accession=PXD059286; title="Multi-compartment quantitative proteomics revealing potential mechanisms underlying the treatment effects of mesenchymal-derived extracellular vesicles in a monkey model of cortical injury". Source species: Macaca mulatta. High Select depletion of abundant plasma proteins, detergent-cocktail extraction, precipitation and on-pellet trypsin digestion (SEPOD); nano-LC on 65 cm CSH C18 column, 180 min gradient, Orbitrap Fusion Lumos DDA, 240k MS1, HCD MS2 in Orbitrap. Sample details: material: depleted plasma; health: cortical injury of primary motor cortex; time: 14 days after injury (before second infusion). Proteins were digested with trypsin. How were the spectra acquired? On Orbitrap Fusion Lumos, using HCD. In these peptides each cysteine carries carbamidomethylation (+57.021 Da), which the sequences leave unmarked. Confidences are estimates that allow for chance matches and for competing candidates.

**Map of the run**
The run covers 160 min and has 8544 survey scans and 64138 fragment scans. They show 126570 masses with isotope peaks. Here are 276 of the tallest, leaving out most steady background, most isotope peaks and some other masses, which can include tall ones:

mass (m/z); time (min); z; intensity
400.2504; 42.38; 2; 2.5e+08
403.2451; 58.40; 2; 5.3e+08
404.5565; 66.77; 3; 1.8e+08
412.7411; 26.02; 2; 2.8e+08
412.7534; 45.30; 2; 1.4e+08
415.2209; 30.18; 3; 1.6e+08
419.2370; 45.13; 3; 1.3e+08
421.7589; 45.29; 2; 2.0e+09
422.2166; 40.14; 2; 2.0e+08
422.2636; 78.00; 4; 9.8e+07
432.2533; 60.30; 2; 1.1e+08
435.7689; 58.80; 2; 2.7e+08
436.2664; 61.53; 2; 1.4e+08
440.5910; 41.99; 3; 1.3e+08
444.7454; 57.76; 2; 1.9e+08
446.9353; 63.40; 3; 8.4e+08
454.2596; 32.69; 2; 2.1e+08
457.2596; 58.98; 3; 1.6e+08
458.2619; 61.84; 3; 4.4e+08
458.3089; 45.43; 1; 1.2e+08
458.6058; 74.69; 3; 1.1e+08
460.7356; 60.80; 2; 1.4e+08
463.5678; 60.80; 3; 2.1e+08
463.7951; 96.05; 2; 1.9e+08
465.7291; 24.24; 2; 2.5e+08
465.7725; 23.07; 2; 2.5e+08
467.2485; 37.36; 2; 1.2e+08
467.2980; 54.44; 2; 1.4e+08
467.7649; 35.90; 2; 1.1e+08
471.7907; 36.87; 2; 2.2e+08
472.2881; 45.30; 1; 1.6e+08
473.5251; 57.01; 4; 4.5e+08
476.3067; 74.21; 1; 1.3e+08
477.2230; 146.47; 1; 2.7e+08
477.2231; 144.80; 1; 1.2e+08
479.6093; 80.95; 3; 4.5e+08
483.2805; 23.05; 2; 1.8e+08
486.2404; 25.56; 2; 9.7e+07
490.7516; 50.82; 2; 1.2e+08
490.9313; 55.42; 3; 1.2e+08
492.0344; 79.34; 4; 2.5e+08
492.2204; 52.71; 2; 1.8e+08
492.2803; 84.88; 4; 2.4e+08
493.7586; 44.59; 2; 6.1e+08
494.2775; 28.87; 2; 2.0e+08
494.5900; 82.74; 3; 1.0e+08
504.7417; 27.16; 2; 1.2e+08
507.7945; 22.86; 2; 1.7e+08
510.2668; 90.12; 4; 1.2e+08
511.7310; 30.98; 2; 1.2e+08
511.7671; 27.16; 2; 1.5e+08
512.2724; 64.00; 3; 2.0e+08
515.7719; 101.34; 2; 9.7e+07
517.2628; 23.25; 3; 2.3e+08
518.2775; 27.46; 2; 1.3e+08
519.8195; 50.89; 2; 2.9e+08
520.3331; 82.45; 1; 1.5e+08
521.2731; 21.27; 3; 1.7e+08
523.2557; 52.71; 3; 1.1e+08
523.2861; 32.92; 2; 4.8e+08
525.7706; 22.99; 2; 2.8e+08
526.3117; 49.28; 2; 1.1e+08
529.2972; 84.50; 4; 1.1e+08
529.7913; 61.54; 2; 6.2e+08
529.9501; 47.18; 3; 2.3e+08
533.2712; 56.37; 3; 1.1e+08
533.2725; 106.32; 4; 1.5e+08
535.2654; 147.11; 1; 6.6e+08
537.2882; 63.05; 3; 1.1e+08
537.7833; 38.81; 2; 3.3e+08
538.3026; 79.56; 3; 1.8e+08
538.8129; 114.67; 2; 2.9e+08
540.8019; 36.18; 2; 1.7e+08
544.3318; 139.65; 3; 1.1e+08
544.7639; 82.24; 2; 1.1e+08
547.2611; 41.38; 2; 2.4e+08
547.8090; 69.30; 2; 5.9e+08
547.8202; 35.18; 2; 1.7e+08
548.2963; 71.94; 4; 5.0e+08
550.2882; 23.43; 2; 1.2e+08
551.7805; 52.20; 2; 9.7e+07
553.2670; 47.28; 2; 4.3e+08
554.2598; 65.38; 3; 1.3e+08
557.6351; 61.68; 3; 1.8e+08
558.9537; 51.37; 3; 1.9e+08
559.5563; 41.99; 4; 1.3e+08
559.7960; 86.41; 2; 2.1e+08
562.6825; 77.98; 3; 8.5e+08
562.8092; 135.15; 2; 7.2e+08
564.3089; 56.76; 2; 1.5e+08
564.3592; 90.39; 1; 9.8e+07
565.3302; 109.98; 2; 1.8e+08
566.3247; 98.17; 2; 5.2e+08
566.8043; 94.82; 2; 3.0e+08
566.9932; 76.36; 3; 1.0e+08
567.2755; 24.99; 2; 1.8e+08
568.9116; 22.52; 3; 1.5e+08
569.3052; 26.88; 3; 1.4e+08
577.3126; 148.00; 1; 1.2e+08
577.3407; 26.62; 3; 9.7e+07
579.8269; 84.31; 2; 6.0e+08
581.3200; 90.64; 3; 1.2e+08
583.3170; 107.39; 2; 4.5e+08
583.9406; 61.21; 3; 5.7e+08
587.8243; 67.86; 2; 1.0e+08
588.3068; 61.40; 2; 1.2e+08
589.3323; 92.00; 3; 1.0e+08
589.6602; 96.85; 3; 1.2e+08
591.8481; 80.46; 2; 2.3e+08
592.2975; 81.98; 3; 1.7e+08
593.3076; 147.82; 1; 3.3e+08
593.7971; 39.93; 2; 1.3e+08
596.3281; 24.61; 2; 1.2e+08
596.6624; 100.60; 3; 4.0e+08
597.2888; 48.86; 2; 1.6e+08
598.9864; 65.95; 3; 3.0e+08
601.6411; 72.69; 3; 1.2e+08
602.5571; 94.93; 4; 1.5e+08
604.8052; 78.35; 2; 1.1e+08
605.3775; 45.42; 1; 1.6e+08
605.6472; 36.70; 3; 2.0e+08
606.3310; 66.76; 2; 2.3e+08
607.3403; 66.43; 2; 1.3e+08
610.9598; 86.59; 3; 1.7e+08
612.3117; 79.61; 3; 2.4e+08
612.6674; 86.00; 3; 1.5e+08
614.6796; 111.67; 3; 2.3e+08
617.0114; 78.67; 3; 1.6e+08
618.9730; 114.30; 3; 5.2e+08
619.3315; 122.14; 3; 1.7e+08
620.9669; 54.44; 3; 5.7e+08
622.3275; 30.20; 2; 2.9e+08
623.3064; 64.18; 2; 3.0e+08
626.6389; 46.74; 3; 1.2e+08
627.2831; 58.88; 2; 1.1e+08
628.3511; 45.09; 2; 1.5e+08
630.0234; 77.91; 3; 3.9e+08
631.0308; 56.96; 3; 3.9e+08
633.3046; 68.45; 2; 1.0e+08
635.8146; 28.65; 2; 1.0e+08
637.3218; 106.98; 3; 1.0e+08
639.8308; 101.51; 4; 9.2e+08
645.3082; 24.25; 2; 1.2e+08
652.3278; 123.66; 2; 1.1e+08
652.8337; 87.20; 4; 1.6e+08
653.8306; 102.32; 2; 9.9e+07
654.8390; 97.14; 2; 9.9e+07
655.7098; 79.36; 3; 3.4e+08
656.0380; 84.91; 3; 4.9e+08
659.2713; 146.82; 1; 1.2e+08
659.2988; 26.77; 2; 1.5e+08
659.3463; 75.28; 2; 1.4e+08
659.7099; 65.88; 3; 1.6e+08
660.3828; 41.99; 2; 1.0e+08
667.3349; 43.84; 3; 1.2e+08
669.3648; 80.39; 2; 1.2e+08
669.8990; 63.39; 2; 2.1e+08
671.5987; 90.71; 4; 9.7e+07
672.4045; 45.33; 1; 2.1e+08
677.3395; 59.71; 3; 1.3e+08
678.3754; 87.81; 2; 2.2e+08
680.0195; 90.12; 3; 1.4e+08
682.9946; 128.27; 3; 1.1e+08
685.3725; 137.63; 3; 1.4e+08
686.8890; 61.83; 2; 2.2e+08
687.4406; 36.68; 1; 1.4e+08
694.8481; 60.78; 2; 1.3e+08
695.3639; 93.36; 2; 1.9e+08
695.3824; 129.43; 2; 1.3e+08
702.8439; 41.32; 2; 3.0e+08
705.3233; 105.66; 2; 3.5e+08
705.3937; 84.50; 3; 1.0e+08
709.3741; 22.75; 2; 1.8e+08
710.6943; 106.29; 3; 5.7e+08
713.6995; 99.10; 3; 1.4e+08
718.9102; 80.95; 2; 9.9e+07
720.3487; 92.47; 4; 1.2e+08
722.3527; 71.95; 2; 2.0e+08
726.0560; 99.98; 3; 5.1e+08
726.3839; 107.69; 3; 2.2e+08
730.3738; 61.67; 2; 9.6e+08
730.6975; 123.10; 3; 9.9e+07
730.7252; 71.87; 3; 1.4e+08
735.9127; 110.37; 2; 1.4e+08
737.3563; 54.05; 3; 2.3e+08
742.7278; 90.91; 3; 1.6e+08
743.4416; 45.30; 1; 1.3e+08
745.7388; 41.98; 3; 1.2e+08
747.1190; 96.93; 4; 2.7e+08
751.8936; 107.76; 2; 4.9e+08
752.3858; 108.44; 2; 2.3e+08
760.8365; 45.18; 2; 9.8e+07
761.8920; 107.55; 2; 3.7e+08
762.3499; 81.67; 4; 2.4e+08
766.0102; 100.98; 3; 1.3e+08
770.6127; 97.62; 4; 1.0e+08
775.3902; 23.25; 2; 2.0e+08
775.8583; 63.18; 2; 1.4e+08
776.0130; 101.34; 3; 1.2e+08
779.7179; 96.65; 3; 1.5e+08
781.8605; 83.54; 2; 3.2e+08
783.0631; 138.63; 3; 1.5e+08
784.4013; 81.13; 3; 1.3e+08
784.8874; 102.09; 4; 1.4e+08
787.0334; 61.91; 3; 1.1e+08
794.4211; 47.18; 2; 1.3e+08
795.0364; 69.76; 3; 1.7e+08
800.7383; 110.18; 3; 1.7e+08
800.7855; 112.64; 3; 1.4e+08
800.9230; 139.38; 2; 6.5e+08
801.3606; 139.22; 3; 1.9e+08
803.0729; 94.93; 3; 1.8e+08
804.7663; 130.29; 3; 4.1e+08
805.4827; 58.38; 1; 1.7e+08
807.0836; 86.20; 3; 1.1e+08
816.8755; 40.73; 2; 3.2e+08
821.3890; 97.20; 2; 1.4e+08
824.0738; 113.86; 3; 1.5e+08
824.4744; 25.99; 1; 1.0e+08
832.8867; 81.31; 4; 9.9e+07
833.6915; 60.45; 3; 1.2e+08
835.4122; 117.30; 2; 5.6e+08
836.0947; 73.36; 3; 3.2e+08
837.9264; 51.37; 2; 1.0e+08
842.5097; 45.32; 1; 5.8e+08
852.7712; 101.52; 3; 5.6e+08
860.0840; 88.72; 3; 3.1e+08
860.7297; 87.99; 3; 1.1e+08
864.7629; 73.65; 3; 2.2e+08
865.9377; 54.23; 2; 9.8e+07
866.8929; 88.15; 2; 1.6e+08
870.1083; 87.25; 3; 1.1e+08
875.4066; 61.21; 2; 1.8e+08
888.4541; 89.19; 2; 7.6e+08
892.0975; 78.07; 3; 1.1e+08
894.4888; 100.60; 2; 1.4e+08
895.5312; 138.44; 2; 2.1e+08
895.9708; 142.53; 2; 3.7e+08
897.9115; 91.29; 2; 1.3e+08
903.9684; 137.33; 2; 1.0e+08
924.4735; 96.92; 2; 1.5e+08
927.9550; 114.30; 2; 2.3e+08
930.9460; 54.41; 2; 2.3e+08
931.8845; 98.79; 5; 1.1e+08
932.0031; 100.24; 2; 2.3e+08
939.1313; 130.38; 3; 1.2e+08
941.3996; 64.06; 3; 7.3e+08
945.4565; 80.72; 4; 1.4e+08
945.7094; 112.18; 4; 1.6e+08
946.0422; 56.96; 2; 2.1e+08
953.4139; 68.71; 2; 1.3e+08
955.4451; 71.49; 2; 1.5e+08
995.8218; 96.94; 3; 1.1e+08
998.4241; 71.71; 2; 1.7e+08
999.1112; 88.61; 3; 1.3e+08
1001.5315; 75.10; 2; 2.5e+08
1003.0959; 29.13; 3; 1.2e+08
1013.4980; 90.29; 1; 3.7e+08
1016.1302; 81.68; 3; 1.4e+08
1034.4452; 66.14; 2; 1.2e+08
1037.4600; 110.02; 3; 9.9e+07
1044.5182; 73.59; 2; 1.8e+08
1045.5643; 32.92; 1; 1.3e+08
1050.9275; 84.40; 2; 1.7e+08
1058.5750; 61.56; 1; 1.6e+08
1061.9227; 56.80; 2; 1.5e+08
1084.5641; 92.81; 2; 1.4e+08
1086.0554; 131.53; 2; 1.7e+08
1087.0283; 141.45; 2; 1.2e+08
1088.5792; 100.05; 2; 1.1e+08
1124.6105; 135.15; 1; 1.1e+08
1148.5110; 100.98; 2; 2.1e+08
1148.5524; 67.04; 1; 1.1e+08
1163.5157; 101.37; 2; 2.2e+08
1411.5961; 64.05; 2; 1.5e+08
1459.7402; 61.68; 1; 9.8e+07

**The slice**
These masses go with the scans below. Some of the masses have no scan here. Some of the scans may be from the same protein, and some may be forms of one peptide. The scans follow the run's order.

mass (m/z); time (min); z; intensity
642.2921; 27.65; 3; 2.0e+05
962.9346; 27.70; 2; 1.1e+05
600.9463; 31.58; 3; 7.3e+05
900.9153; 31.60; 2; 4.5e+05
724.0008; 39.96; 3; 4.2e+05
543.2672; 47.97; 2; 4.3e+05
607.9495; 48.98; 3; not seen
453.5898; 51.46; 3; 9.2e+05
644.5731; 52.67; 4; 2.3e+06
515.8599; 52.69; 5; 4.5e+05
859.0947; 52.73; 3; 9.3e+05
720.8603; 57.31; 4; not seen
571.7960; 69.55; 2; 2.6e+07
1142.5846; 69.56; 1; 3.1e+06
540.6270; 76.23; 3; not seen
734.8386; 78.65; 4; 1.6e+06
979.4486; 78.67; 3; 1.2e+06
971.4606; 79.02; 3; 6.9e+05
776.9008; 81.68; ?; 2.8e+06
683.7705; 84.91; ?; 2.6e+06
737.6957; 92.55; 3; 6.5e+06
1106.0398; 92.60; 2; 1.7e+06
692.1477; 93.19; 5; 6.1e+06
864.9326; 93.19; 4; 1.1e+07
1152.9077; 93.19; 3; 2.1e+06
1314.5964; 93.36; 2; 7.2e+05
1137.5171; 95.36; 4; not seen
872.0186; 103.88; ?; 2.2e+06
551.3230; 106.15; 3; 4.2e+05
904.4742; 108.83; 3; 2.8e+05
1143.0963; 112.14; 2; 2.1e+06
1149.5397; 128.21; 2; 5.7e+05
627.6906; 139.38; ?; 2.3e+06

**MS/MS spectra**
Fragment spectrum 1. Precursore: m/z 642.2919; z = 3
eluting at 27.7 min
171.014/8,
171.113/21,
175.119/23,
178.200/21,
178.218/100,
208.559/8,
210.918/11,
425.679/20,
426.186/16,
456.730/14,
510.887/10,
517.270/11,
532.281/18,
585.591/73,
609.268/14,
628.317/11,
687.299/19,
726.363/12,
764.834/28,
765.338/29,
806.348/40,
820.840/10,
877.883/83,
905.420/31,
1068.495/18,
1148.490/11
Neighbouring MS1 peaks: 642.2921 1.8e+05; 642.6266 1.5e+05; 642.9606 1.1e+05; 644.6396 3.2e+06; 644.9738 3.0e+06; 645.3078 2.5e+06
Proposed peptides:
  VAPEHEGHYVCEVQDR	highly likely
Source protein: Vascular endothelial growth factor receptor 3 (FLT4, F6YJD2)
Matched peaks: y1 at 175.12 | y4 at 517.27 | y6 at 806.35 | y7 at 905.42 | y8 at 1068.50 | y12^2 at 764.83 | y14^2 at 877.88 | y14^3 at 585.59 | y15^3 at 609.27 | b2 at 171.11 | y11-H2O^2 at 687.30 | y13-NH3^2 at 820.84 | y12^2+i at 765.34

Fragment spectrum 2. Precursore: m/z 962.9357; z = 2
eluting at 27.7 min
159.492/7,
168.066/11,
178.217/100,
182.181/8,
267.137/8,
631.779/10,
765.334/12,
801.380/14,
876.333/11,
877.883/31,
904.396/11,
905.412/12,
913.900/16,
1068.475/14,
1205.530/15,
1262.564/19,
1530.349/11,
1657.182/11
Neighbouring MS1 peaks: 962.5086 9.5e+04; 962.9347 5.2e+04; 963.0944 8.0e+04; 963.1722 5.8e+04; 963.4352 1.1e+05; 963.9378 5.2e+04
Same neutral mass as scan 1, at another charge and at about the same time. Shared peaks include scan 1's y7, y8 and y14^2.
Proposed peptides:
  VAPEHEGHYVCEVQDR	highly likely
Source protein: Vascular endothelial growth factor receptor 3 (FLT4, F6YJD2)
Matched peaks: y7 at 905.41 | y8 at 1068.48 | y9 at 1205.53 | y10 at 1262.56 | y10^2 at 631.78 | y14^2 at 877.88 | y15-H2O^2 at 904.40

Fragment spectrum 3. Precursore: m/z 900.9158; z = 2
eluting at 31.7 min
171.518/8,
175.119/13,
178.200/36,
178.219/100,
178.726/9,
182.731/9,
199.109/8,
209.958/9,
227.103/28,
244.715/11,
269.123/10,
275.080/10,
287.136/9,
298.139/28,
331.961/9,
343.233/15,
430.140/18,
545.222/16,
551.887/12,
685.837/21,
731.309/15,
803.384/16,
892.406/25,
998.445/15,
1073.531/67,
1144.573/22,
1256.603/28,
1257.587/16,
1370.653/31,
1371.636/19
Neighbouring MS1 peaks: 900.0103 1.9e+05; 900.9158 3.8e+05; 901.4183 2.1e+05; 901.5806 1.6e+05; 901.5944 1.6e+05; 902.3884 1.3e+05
Proposed peptides:
  NCRNPELNPCSVNAR	highly likely
Source protein: Thrombospondin-4 (THBS4, A0A1D5Q9V7)
Matched peaks: y1 at 175.12 | y7 at 803.38 | y11 at 1256.60 | y12 at 1370.65 | b2 at 275.08 | b4 at 545.22 | b8 at 998.45 | prec-NH3^2 at 892.41

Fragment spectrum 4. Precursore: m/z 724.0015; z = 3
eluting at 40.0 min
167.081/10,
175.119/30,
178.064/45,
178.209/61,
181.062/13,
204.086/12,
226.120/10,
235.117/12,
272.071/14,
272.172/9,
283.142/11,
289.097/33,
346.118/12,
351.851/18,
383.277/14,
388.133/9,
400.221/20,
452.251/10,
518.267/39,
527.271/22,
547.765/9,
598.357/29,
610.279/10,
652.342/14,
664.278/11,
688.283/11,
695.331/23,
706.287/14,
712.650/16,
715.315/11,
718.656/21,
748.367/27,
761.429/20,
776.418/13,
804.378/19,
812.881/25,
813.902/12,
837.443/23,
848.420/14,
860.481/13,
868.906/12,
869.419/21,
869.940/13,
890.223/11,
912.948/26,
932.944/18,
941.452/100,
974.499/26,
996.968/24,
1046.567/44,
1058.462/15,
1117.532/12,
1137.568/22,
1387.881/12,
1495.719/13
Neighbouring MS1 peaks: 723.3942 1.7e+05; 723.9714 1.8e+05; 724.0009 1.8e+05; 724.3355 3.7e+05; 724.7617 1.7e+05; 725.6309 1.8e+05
Proposed peptides:
  CQGSLETQEYHLYREEK	almost certain
Source protein: a variant or close relative of Leukocyte immunoglobulin like receptor A3 (LILRA4, F7H3I2)
Matched peaks: y6 at 837.44 | y7 at 974.50 | y8 at 1137.57 | y11 at 1495.72 | y11^2 at 748.37 | y12^2 at 812.88 | y13^2 at 869.42 | y14^2 at 912.95 | y15^2 at 941.45 | b2 at 289.10 | b3 at 346.12 | y12-NH3^2 at 804.38 | y15-NH3^2 at 932.94 | y16-NH3^2 at 996.97 | b2-NH3 at 272.07 | b12-NH3^2 at 715.32

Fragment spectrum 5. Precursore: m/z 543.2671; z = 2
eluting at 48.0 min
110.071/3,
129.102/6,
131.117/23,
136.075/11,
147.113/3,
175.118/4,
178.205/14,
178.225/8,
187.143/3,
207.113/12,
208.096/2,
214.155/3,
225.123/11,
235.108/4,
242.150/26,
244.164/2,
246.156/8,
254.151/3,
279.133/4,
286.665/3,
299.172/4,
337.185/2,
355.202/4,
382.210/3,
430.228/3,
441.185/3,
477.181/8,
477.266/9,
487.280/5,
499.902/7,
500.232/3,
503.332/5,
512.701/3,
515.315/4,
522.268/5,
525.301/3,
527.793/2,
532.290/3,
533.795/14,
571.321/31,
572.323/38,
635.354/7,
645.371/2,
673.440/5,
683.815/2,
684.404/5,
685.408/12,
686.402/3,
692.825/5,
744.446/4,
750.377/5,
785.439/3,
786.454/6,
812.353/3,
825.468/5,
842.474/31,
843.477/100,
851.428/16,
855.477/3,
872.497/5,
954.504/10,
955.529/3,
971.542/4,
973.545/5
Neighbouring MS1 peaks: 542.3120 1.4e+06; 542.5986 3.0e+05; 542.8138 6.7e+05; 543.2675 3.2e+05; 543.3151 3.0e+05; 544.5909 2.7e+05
Proposed peptides:
  AYTDLSRPY	highly likely
Source protein: Pentraxin family member (APCS, F7H1V9)
Matched peaks: y2 at 279.13 | y4 at 522.27 | y5 at 635.35 | y6 at 750.38 | y7 at 851.43 | b2 at 235.11 | a2 at 207.11 | imm Y at 136.08

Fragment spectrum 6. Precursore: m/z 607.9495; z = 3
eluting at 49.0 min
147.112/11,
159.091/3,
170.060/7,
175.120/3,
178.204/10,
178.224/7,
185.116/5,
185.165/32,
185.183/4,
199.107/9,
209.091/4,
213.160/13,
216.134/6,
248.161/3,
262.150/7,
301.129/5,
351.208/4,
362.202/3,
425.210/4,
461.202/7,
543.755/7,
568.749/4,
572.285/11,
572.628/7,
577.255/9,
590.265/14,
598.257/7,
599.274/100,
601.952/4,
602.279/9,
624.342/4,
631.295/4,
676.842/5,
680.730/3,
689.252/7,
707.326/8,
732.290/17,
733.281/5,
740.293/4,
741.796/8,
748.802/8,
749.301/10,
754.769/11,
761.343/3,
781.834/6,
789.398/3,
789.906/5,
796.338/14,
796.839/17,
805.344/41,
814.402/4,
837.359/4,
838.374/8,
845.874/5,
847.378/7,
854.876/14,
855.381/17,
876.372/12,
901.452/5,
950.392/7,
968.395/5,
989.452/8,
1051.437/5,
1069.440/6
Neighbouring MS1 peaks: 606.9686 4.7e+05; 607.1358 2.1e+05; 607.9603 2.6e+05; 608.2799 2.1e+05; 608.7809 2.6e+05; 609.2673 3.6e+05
Proposed peptides:
  IVLGQEQDSYGGKFDK plus a calcium ion in place of two protons (+37.947 Da), site not determined	about even
Source protein: Pentraxin family member (APCS, F7H1V9), if the peptide is right
Matched peaks: y1 at 147.11 | y7 at 814.40 | y8 at 901.45 | y13^2 at 748.80 | y14^2 at 805.34 | y15^2 at 854.88 | b2 at 213.16 | b13^2 at 707.33 | b15^2 at 838.37 | y13-NH3^2 at 740.29 | y14-H2O^2 at 796.34 | y14-NH3^2 at 796.84 | y15-H2O^2 at 845.87 | a2 at 185.17 | prec-H2O^3 at 601.95 | prec-NH3^3 at 602.28 | y13^2+i at 749.30 | y15^2+i at 855.38

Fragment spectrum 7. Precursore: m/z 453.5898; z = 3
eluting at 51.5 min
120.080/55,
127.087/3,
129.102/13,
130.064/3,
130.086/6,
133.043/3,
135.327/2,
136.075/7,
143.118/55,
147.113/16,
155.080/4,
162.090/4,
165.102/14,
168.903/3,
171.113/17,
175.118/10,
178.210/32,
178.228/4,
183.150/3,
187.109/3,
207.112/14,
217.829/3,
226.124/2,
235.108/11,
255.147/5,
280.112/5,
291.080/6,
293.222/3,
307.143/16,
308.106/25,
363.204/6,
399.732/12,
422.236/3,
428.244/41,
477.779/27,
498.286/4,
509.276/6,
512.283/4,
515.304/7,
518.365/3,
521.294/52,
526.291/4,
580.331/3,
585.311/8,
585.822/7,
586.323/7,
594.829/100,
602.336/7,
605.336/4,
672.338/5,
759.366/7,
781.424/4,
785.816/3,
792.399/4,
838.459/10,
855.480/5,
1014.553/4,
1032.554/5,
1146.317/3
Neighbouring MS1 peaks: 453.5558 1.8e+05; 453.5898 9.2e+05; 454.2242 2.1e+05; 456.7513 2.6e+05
Proposed peptides:
  AVFSVGPVSPSRR	almost certain
Source protein: Leukocyte immunoglobulin like receptor A3 (LILRA4, F7H3I2)
Matched peaks: y1 at 175.12 | y4 at 515.30 | y5 at 602.34 | y7^2 at 399.73 | y8 at 855.48 | y8^2 at 428.24 | y9^2 at 477.78 | y10^2 at 521.29 | y11^2 at 594.83 | b2 at 171.11 | y5-NH3 at 585.31 | y7-NH3 at 781.42 | y8-NH3 at 838.46 | y10-H2O^2 at 512.28 | y11-H2O^2 at 585.82 | a2 at 143.12 | int GP-CO at 127.09 | int GP at 155.08 | int SV at 187.11 | int FS-CO at 207.11 | int FS at 235.11 | imm F at 120.08 | y11-H2O^2+i at 586.32

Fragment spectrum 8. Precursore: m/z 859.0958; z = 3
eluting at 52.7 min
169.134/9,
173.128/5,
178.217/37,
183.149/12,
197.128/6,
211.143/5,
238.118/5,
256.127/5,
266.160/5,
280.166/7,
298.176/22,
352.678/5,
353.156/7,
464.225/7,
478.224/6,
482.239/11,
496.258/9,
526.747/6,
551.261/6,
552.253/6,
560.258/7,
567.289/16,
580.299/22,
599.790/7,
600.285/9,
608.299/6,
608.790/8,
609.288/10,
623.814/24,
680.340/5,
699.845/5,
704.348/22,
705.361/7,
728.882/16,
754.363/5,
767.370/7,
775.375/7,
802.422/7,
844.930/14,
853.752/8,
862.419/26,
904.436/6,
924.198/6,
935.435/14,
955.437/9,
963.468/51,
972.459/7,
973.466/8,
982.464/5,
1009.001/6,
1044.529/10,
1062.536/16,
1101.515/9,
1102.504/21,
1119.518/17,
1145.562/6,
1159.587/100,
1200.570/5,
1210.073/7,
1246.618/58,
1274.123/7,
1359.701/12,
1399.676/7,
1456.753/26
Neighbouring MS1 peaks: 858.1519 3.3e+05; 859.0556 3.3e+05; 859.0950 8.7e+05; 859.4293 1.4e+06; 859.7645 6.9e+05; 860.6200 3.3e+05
Proposed peptides:
  QSHKYQAEFPISPVTSAHAGTYR	almost certain
Source protein: Leukocyte immunoglobulin like receptor A3 (LILRA4, F7H3I2)
Matched peaks: y4 at 496.26 | y5 at 567.29 | y6 at 704.35 | y6^2 at 352.68 | y7 at 775.38 | y8 at 862.42 | y9 at 963.47 | y9^2 at 482.24 | y10 at 1062.54 | y11 at 1159.59 | y11^2 at 580.30 | y12 at 1246.62 | y12^2 at 623.81 | y13 at 1359.70 | y14 at 1456.75 | y14^2 at 728.88 | y15^2 at 802.42 | b3 at 353.16 | b8 at 972.46 | b9 at 1119.52 | b9^2 at 560.26 | b10^2 at 608.79 | y10-H2O at 1044.53 | b4-NH3 at 464.23 | b6-H2O at 754.36 | b8-NH3 at 955.44 | b8-NH3^2 at 478.22 | b9-H2O at 1101.52 | b9-NH3 at 1102.50 | b9-H2O^2 at 551.26 | b10-H2O^2 at 599.79 | b10-NH3^2 at 600.29 | b12-NH3 at 1399.68 | b12-H2O^2 at 699.85 | int PV-CO at 169.13 | int PI-CO at 183.15 | int PV at 197.13 | int PI at 211.14 | int HK at 266.16 | int PIS-H2O at 280.17 | int PIS at 298.18 | b10^2+i at 609.29 | b8+i at 973.47

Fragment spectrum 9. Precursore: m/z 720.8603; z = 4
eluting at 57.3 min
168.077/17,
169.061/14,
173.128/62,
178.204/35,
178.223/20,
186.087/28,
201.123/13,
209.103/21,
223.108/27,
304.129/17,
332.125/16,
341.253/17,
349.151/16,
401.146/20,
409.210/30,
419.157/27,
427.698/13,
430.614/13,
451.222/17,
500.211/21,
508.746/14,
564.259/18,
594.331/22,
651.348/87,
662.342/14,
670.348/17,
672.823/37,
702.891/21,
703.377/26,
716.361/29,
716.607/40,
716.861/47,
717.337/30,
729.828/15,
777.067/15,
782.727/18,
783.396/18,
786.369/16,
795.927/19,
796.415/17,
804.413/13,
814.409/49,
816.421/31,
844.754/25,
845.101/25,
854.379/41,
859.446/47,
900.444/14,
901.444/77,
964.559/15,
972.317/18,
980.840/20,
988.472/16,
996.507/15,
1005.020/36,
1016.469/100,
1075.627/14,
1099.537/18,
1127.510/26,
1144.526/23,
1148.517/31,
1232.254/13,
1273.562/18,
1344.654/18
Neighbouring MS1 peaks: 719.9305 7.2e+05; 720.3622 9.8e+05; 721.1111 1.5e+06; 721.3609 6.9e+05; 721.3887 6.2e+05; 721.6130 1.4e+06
Proposed peptides:
  QGYSVEAHPKIVLGQEQDSYGGKFDK	almost certain
Source protein: Pentraxin family member (APCS, F7H1V9)
Matched peaks: y3 at 409.21 | y5 at 594.33 | y6 at 651.35 | y7 at 814.41 | y8 at 901.44 | y8^2 at 451.22 | y9 at 1016.47 | y10 at 1144.53 | y11 at 1273.56 | y13^2 at 729.83 | y14^2 at 786.37 | y18^2 at 1005.02 | y18^3 at 670.35 | y21^3 at 782.73 | y23^3 at 844.75 | b2 at 186.09 | b3 at 349.15 | y10-NH3 at 1127.51 | y10-NH3^2 at 564.26 | y18-NH3^2 at 996.51 | b2-H2O at 168.08 | b2-NH3 at 169.06 | b3-NH3 at 332.13 | b4-NH3 at 419.16 | b8-H2O at 854.38 | b8-H2O^2 at 427.70 | b13-H2O^2 at 702.89 | b13-NH3^2 at 703.38 | b15-NH3^2 at 795.93 | prec-H2O^4 at 716.36 | prec-NH3^4 at 716.61 | int AH at 209.10 | int KIV at 341.25 | prec-NH3^4+i at 716.86

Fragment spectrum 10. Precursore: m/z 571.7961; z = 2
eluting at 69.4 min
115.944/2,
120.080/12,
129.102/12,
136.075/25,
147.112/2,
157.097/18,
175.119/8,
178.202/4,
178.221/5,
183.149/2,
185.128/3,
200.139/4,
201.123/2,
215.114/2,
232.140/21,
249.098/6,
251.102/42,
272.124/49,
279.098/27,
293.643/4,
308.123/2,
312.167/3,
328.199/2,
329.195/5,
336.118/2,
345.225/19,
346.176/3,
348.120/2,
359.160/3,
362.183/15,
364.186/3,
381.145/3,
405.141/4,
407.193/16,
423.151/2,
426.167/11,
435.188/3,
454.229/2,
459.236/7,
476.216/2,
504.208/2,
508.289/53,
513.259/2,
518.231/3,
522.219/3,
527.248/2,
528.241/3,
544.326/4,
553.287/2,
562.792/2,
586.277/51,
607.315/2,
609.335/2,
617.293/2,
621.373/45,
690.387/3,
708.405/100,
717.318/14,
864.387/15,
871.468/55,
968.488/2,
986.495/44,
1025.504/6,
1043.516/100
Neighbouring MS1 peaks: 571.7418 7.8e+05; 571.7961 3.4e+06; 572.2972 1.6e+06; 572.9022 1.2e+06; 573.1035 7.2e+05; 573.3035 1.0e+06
Proposed peptides:
  VGDYSLYIGR	almost certain
Source protein: Pentraxin family member (APCS, F7H1V9)
Matched peaks: y1 at 175.12 | y2 at 232.14 | y3 at 345.23 | y4 at 508.29 | y5 at 621.37 | y6 at 708.41 | y7 at 871.47 | y8 at 986.50 | y9 at 1043.52 | b2 at 157.10 | b3 at 272.12 | b4 at 435.19 | b5 at 522.22 | y2-NH3 at 215.11 | y3-NH3 at 328.20 | y6-H2O at 690.39 | y9-H2O at 1025.50 | y9-H2O^2 at 513.26 | b5-H2O at 504.21 | b6-H2O at 617.29 | a2 at 129.10 | a4 at 407.19 | prec-H2O^2 at 562.79 | int SL at 201.12 | int YS at 251.10 | int DY at 279.10 | int GDY at 336.12 | int YSL-H2O at 346.18 | int YSL at 364.19 | int GDYS at 423.15 | int YSLY at 527.25 | imm Y at 136.08

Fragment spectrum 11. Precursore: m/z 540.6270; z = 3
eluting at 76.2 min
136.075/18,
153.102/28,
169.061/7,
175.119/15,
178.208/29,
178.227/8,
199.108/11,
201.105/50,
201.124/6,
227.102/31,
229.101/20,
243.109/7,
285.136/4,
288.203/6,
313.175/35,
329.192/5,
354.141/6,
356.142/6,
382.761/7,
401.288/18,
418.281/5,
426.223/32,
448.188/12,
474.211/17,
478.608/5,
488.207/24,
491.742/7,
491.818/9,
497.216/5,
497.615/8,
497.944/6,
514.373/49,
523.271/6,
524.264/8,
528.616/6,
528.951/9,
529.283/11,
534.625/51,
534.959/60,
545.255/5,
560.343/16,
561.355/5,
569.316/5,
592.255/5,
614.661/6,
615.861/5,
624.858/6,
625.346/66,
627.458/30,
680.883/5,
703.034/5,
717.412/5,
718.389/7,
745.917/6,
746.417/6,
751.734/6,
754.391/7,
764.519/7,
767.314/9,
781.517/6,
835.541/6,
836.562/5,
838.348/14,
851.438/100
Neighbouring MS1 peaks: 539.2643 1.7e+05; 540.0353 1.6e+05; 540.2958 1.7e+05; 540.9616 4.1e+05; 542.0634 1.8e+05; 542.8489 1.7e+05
Proposed peptides:
  EGGQEHFAHLLILR	almost certain
Source protein: Alpha-1-acid glycoprotein (ORM1, F7H7G9)
Matched peaks: y1 at 175.12 | y2 at 288.20 | y3 at 401.29 | y4 at 514.37 | y5 at 627.46 | y6 at 764.52 | y6^2 at 382.76 | y7 at 835.54 | y7^2 at 418.28 | y8^2 at 491.82 | y9^2 at 560.34 | y10^2 at 624.86 | y12^2 at 717.41 | y12^3 at 478.61 | y13^2 at 745.92 | y13^3 at 497.62 | b9^2 at 497.22 | y10-H2O^2 at 615.86 | b2-H2O at 169.06 | b4-H2O at 354.14 | b7-H2O at 767.31 | b8-H2O at 838.35 | b9-H2O^2 at 488.21 | prec-H2O^3 at 534.63 | prec-NH3^3 at 534.96 | int GGQ at 243.11 | y13^2+i at 746.42

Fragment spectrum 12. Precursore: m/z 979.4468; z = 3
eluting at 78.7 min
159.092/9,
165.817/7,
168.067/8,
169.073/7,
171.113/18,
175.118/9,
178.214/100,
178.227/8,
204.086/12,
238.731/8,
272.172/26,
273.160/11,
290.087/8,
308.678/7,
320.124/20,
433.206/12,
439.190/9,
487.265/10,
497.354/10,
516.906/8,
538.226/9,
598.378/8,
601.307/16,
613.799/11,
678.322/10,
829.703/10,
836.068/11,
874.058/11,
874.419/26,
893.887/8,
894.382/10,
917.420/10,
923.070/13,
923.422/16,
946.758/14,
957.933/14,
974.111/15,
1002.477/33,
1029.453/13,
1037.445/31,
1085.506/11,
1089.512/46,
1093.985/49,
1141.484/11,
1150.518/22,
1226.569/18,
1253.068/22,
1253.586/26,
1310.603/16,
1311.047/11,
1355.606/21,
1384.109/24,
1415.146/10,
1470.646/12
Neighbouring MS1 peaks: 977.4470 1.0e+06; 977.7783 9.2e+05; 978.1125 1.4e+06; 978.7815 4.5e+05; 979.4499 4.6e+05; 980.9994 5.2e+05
Proposed peptides:
  VAFDGFILCKEGEDEHSQCLNSQPR	almost certain
Source protein: Leukocyte immunoglobulin like receptor A3 (LILRA4, F7H3I2)
Matched peaks: y1 at 175.12 | y2 at 272.17 | y4 at 487.27 | y5 at 601.31 | y7 at 874.42 | y8 at 1002.48 | y9 at 1089.51 | y10 at 1226.57 | y10^2 at 613.80 | y11 at 1355.61 | y11^2 at 678.32 | y12 at 1470.65 | y17^2 at 1037.45 | y18^2 at 1093.99 | y19^2 at 1150.52 | b2 at 171.11 | b4 at 433.21 | int FDG at 320.12

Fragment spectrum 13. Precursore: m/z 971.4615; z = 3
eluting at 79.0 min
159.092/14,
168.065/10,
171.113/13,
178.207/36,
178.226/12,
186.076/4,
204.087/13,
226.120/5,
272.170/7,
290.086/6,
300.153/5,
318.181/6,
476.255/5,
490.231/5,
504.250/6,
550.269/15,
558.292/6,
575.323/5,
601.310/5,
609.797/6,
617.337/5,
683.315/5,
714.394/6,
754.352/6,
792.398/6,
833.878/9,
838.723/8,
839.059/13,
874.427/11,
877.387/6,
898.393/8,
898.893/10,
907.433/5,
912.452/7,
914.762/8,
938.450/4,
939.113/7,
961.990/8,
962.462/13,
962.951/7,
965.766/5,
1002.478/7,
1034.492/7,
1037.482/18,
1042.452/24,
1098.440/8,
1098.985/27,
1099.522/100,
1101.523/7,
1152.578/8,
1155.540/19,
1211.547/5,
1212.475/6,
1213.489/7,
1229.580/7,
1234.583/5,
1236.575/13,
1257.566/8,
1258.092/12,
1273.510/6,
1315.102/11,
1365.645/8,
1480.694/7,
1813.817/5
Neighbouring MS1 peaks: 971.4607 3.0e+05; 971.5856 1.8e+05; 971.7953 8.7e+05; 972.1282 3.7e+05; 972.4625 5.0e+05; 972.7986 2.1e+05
Proposed peptides:
  VALDGFILCKEGEDEHPQCLNSQPR	almost certain
Source protein: a variant or close relative of Leukocyte immunoglobulin like receptor A3 (LILRA4, F7H3I2)
Matched peaks: y2 at 272.17 | y5 at 601.31 | y6 at 714.39 | y7 at 874.43 | y8 at 1002.48 | y9 at 1099.52 | y9^2 at 550.27 | y10 at 1236.58 | y11 at 1365.65 | y11^2 at 683.32 | y14^2 at 833.88 | y15^2 at 898.39 | y17^2 at 1042.45 | y18^2 at 1098.99 | y19^2 at 1155.54 | y21^2 at 1257.57 | y22^2 at 1315.10 | y23^3 at 914.76 | b2 at 171.11 | b16 at 1813.82 | b16^2 at 907.43 | y10-H2O^2 at 609.80 | prec-NH3^3 at 965.77 | int PQ at 226.12 | int ALD at 300.15 | int GFI at 318.18 | y15^2+i at 898.89

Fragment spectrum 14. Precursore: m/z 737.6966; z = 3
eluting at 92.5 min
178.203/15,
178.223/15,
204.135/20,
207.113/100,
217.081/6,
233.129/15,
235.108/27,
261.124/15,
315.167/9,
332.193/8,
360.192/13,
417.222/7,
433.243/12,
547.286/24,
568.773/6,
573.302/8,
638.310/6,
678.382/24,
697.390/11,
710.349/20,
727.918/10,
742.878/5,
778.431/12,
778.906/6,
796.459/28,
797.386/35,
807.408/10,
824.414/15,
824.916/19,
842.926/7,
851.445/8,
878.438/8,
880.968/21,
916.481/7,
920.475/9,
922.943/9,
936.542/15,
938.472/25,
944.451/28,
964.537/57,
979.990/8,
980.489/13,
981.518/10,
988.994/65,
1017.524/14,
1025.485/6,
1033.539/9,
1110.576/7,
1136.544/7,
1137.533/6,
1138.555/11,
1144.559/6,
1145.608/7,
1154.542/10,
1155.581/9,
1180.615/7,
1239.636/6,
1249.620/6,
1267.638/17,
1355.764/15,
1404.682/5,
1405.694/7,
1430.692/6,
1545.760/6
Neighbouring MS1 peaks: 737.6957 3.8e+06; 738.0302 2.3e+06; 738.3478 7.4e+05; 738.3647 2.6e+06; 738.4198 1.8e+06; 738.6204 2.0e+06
Proposed peptides:
  AYTDLSRPYSLFSYNTQGK	almost certain
Source protein: Pentraxin family member (APCS, F7H1V9)
Matched peaks: y2 at 204.14 | y3 at 332.19 | y4 at 433.24 | y5 at 547.29 | y6 at 710.35 | y7 at 797.39 | y8 at 944.45 | y10 at 1144.56 | y12 at 1404.68 | y14^2 at 824.41 | y15^2 at 880.97 | y16^2 at 938.47 | y17^2 at 988.99 | b2 at 235.11 | b7 at 807.41 | b10 at 1154.54 | b11 at 1267.64 | y3-NH3 at 315.17 | y17-H2O^2 at 979.99 | y17-NH3^2 at 980.49 | b10-H2O at 1136.54 | b10-NH3 at 1137.53 | b10-H2O^2 at 568.77 | b11-H2O at 1249.62 | a2 at 207.11 | a11 at 1239.64 | int TD at 217.08 | int PY-CO at 233.13 | int PY at 261.12 | y14^2+i at 824.92 | y12+i at 1405.69

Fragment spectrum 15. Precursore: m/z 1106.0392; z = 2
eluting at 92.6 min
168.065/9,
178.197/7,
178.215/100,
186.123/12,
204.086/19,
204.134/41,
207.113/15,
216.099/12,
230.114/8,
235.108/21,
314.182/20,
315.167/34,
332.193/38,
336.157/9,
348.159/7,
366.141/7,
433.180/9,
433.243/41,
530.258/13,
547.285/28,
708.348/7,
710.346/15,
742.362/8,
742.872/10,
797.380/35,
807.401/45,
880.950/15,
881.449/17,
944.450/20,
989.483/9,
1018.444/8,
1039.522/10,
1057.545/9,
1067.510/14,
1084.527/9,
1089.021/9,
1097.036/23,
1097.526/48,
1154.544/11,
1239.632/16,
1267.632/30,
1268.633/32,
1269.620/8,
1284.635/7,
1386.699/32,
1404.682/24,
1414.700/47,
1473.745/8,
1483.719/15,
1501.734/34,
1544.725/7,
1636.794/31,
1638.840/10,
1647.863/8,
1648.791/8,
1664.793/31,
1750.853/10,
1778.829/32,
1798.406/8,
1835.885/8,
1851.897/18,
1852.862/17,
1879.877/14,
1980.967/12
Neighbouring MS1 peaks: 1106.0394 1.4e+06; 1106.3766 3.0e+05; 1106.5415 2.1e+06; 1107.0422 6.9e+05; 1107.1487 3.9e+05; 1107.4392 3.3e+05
Same neutral mass as scan 14, in a different charge state and at about the same time. Shared peaks include that scan's y3, y4, y5, y6, y7, y8, y12 and y15^2.
Proposed peptides:
  AYTDLSRPYSLFSYNTQGK	almost certain
Source protein: Pentraxin family member (APCS, F7H1V9)
Matched peaks: y2 at 204.13 | y3 at 332.19 | y4 at 433.24 | y5 at 547.29 | y6 at 710.35 | y7 at 797.38 | y8 at 944.45 | y9 at 1057.55 | y12 at 1404.68 | y15^2 at 880.95 | b2 at 235.11 | b3 at 336.16 | b7 at 807.40 | b9 at 1067.51 | b10 at 1154.54 | b11 at 1267.63 | b12 at 1414.70 | b13 at 1501.73 | b14 at 1664.79 | b15 at 1778.83 | b16 at 1879.88 | y2-H2O at 186.12 | y3-H2O at 314.18 | y3-NH3 at 315.17 | y5-NH3 at 530.26 | y9-H2O at 1039.52 | b13-H2O at 1483.72 | b13-H2O^2 at 742.36 | a2 at 207.11 | a11 at 1239.63 | a12 at 1386.70 | a13 at 1473.75 | a14 at 1636.79 | a15 at 1750.85 | a16 at 1851.90 | prec-H2O^2 at 1097.04 | prec-NH3^2 at 1097.53 | int NT at 216.10 | int TQ at 230.11 | y15^2+i at 881.45 | b11+i at 1268.63

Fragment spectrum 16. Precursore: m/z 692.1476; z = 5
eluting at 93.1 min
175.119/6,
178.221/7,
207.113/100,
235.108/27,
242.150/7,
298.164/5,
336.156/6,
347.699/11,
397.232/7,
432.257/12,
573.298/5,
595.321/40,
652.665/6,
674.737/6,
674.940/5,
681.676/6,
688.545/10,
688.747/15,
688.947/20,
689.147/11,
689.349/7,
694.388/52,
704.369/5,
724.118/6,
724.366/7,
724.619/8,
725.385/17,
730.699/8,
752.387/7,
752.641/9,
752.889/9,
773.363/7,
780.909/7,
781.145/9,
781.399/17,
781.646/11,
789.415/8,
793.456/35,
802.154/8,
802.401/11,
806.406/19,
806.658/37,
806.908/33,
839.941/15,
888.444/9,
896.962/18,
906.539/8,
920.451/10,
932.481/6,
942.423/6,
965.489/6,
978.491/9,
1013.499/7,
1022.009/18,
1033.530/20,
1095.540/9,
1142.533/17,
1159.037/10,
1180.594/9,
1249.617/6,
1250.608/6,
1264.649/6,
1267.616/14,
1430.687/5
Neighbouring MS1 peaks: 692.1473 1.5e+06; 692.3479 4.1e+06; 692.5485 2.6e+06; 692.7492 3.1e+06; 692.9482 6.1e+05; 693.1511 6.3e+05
Proposed peptides:
  AYTDLSRPYSLFSYNTQGKDNELVVYKER	almost certain
Source protein: Pentraxin family member (APCS, F7H1V9)
Matched peaks: y1 at 175.12 | y3 at 432.26 | y4 at 595.32 | y4^2 at 298.16 | y5 at 694.39 | y5^2 at 347.70 | y6 at 793.46 | y6^2 at 397.23 | y7 at 906.54 | y10 at 1264.65 | y12^2 at 725.39 | y13^2 at 789.42 | y14^2 at 839.94 | y15^2 at 896.96 | y16^2 at 978.49 | y16^3 at 652.67 | y17^2 at 1022.01 | y17^3 at 681.68 | y18^2 at 1095.54 | y18^3 at 730.70 | b2 at 235.11 | b3 at 336.16 | y13-NH3^2 at 780.91 | y15-NH3^2 at 888.44 | y17-NH3^2 at 1013.50 | b11-H2O at 1249.62 | b11-NH3 at 1250.61 | a2 at 207.11 | prec-H2O^5 at 688.55 | prec-NH3^5 at 688.75 | prec-NH3^5+i at 688.95 | prec-NH3^5+2i at 689.15 | prec-NH3^5+3i at 689.35

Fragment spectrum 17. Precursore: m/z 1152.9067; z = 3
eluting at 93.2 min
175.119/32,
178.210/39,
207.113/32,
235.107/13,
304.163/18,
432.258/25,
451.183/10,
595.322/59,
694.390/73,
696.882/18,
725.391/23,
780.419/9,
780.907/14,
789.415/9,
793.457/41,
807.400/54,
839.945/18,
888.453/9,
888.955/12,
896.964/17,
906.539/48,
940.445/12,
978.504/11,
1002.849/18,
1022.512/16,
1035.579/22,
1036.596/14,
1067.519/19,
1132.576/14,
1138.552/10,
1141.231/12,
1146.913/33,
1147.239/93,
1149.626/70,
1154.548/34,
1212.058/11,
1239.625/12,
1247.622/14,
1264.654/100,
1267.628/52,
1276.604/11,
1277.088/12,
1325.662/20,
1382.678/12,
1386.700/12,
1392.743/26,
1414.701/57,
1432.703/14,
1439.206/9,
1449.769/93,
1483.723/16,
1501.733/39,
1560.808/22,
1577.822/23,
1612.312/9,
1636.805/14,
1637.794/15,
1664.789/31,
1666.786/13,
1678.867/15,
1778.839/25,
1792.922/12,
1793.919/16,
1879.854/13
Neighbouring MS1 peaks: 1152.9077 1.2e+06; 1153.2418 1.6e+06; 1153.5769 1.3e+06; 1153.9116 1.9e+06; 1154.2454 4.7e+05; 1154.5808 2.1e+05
The same neutral mass as scan 16, at another charge and at about the same time. Shared peaks include scan 16's y6, y7, y10, y12^2, y13^2, y14^2, y15^2 and y16^2.
Proposed peptides:
  AYTDLSRPYSLFSYNTQGKDNELVVYKER	almost certain
Source protein: Pentraxin family member (APCS, F7H1V9)
Matched peaks: y1 at 175.12 | y2 at 304.16 | y3 at 432.26 | y4 at 595.32 | y5 at 694.39 | y6 at 793.46 | y7 at 906.54 | y8 at 1035.58 | y9 at 1149.63 | y10 at 1264.65 | y11 at 1392.74 | y11^2 at 696.88 | y12 at 1449.77 | y12^2 at 725.39 | y13 at 1577.82 | y13^2 at 789.42 | y14 at 1678.87 | y14^2 at 839.95 | y15 at 1792.92 | y15^2 at 896.96 | y16^2 at 978.50 | y22^2 at 1325.66 | b2 at 235.11 | b4 at 451.18 | b7 at 807.40 | b9 at 1067.52 | b10 at 1154.55 | b11 at 1267.63 | b12 at 1414.70 | b13 at 1501.73 | b14 at 1664.79 | b15 at 1778.84 | b16^2 at 940.45 | y10-NH3 at 1247.62 | y13-NH3 at 1560.81 | y13-H2O^2 at 780.42 | y13-NH3^2 at 780.91 | y15-NH3^2 at 888.45 | b13-H2O at 1483.72 | a2 at 207.11 | a12 at 1386.70 | a14 at 1636.81 | prec-H2O^3 at 1146.91 | prec-NH3^3 at 1147.24 | y15-NH3^2+i at 888.96 | a14+i at 1637.79 | y15+i at 1793.92

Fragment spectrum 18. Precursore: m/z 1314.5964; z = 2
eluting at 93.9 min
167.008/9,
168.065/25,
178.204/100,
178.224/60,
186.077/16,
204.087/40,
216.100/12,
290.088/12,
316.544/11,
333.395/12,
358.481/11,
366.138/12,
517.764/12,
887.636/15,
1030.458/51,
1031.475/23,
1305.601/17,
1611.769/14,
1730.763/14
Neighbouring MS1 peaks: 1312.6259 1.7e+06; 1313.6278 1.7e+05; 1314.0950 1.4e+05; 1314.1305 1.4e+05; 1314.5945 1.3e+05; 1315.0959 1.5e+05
Proposed peptides: none found

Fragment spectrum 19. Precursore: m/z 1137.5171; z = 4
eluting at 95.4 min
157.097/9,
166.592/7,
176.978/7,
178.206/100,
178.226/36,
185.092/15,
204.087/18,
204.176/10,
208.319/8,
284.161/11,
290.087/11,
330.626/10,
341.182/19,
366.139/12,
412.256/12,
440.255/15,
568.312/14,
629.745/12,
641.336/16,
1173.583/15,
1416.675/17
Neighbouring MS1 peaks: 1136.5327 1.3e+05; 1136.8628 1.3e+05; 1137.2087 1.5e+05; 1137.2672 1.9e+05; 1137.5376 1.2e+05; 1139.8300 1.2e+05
Proposed peptides: none found

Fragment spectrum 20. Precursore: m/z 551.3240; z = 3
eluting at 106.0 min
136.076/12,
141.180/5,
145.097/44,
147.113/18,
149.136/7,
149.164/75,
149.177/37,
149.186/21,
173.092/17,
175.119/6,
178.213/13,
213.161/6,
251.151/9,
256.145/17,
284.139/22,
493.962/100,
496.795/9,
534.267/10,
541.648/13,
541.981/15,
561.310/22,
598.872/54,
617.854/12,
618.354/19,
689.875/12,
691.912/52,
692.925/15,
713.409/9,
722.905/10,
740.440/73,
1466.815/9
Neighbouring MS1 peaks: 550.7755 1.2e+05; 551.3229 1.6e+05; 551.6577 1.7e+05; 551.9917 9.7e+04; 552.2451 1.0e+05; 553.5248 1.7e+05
Proposed peptides:
  TAPWITRIPQELVK	highly likely
Source protein: Leukocyte immunoglobulin like receptor A3 (LILRA4, F7H3I2)
Matched peaks: y1 at 147.11 | y10^2 at 598.87 | y11^2 at 691.91 | y12^2 at 740.44 | y12^3 at 493.96 | b2 at 173.09 | a2 at 145.10

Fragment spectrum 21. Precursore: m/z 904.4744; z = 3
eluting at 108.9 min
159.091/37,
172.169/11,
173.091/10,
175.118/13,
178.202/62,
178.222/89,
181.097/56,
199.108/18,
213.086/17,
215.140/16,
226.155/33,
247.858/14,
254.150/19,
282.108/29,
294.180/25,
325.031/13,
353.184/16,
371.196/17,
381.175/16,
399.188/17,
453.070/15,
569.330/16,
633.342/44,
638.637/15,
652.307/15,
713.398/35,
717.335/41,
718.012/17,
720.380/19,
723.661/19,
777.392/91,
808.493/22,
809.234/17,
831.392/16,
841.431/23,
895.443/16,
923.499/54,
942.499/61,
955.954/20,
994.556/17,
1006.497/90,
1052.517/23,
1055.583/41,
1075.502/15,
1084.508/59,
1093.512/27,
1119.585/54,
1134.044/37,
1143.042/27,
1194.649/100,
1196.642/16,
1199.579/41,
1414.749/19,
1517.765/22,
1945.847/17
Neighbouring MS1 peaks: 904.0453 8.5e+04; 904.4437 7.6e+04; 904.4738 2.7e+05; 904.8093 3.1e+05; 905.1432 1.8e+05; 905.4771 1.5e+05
Proposed peptides:
  GTLPKPTLWAEPDSVITQGSPM[Oxidation]TLR	more likely than not
  GTLPKPTLWAEPDSVITQGSP[Oxidation]MTLR	less likely
These differ only in where the modification sits.
Source protein: Leukocyte immunoglobulin like receptor A3 (LILRA4, F7H3I2)
Matched peaks, taking the likeliest candidate: y1 at 175.12 | y5 at 633.34 | y6 at 720.38 | y7 at 777.39 | y9 at 1006.50 | y10 at 1119.59 | y14 at 1517.77 | b8 at 808.49 | b11 at 1194.65 | y7-CH4SO at 713.40 | y9-CH4SO at 942.50 | y10-CH4SO at 1055.58 | b3-H2O at 254.15 | int PDSV at 399.19 | imm W at 159.09

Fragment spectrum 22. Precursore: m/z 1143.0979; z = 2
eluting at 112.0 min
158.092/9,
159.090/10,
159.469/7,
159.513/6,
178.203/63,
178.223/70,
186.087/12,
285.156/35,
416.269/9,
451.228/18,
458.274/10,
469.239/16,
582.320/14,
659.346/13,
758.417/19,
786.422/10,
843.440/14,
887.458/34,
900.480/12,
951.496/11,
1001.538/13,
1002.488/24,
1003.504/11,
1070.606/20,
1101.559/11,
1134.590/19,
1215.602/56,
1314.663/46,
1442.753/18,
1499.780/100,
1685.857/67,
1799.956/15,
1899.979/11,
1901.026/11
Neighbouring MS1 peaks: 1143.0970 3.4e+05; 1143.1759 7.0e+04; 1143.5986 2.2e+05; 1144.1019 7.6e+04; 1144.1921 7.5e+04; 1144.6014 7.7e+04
Proposed peptides:
  NAVTTLWGKVNVDEVGGEALGR	almost certain
Source protein: Hemoglobin subunit beta (HBB, P02026) (or a close relative)
Matched peaks: y4 at 416.27 | y7 at 659.35 | y8 at 758.42 | y9 at 887.46 | y10 at 1002.49 | y11 at 1101.56 | y12 at 1215.60 | y13 at 1314.66 | y14 at 1442.75 | y15 at 1499.78 | y16 at 1685.86 | y18 at 1899.98 | b2 at 186.09 | b3 at 285.16 | b7 at 786.42 | b8 at 843.44 | b10 at 1070.61 | b5-H2O at 469.24 | b6-H2O at 582.32 | a2 at 158.09 | prec-NH3^2 at 1134.59 | imm W at 159.09

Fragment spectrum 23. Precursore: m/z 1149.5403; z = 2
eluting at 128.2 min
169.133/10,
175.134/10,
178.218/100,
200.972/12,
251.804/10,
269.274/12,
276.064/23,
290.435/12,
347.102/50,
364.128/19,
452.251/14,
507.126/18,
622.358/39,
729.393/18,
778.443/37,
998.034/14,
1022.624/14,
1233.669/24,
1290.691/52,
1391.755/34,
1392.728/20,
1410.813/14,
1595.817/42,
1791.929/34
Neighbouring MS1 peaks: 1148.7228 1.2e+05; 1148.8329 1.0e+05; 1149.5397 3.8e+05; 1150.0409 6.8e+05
Proposed peptides:
  CDACPVGFTGPMVQGVGISFAK	highly likely
Source protein: Thrombospondin-4 (THBS4, A0A1D5Q9V7)
Matched peaks: y4 at 452.25 | y6 at 622.36 | y8 at 778.44 | y12 at 1233.67 | y13 at 1290.69 | y14 at 1391.76 | y16 at 1595.82 | y18 at 1791.93 | b2 at 276.06 | b3 at 347.10 | b4 at 507.13

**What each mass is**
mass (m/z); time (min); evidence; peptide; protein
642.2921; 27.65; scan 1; VAPEHEGHYVCEVQDR; FLT4
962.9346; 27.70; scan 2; VAPEHEGHYVCEVQDR; FLT4
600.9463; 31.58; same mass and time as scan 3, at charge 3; NCRNPELNPCSVNAR; THBS4
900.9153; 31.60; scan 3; NCRNPELNPCSVNAR; THBS4
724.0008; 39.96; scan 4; CQGSLETQEYHLYREEK; a variant or close relative of LILRA4
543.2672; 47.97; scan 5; AYTDLSRPY; APCS
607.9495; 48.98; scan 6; IVLGQEQDSYGGKFDK with a calcium ion in place of two protons (+37.947 Da); the site is not settled (only a guess); APCS, if the peptide is right
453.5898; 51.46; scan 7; AVFSVGPVSPSRR; LILRA4
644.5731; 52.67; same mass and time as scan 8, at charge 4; QSHKYQAEFPISPVTSAHAGTYR; LILRA4
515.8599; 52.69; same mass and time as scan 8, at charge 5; QSHKYQAEFPISPVTSAHAGTYR; LILRA4
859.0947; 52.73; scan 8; QSHKYQAEFPISPVTSAHAGTYR; LILRA4
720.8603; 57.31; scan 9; QGYSVEAHPKIVLGQEQDSYGGKFDK; APCS
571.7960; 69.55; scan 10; VGDYSLYIGR; APCS
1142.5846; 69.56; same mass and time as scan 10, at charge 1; VGDYSLYIGR; APCS
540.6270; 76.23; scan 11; EGGQEHFAHLLILR; ORM1
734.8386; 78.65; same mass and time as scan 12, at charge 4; VAFDGFILCKEGEDEHSQCLNSQPR; LILRA4
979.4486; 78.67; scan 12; VAFDGFILCKEGEDEHSQCLNSQPR; LILRA4
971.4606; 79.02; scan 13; VALDGFILCKEGEDEHPQCLNSQPR; a variant or close relative of LILRA4
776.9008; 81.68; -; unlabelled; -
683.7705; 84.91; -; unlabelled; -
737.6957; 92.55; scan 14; AYTDLSRPYSLFSYNTQGK; APCS
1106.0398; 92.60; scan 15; AYTDLSRPYSLFSYNTQGK; APCS
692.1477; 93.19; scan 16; AYTDLSRPYSLFSYNTQGKDNELVVYKER; APCS
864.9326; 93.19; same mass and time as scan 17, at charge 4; AYTDLSRPYSLFSYNTQGKDNELVVYKER; APCS
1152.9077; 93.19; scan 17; AYTDLSRPYSLFSYNTQGKDNELVVYKER; APCS
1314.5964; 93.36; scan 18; unlabelled; -
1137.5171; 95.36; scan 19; unlabelled; -
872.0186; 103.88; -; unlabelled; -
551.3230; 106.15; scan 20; TAPWITRIPQELVK; LILRA4
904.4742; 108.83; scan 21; GTLPKPTLWAEPDSVITQGSPM[Oxidation]TLR (site uncertain); LILRA4
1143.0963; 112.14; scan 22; NAVTTLWGKVNVDEVGGEALGR; HBB (or a close relative)
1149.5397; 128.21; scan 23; CDACPVGFTGPMVQGVGISFAK; THBS4
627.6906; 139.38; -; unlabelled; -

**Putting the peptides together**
- Scans 3 and 23: 2 peptides of Thrombospondin-4 (THBS4, A0A1D5Q9V7). These scans cover residues 350-371 and 423-437 of its 987 residues.
- Scans 4, 7, 8, 12, 13, 20 and 21: 7 peptides of Leukocyte immunoglobulin like receptor A3 (LILRA4, F7H3I2) or of its close relatives.
- Scans 5, 9, 10, 14, 15, 16 and 17: 5 peptides of Pentraxin family member (APCS, F7H1V9). These scans cover residues 58-96 and 140-165 of its 223 residues. Scan 6 may belong here too.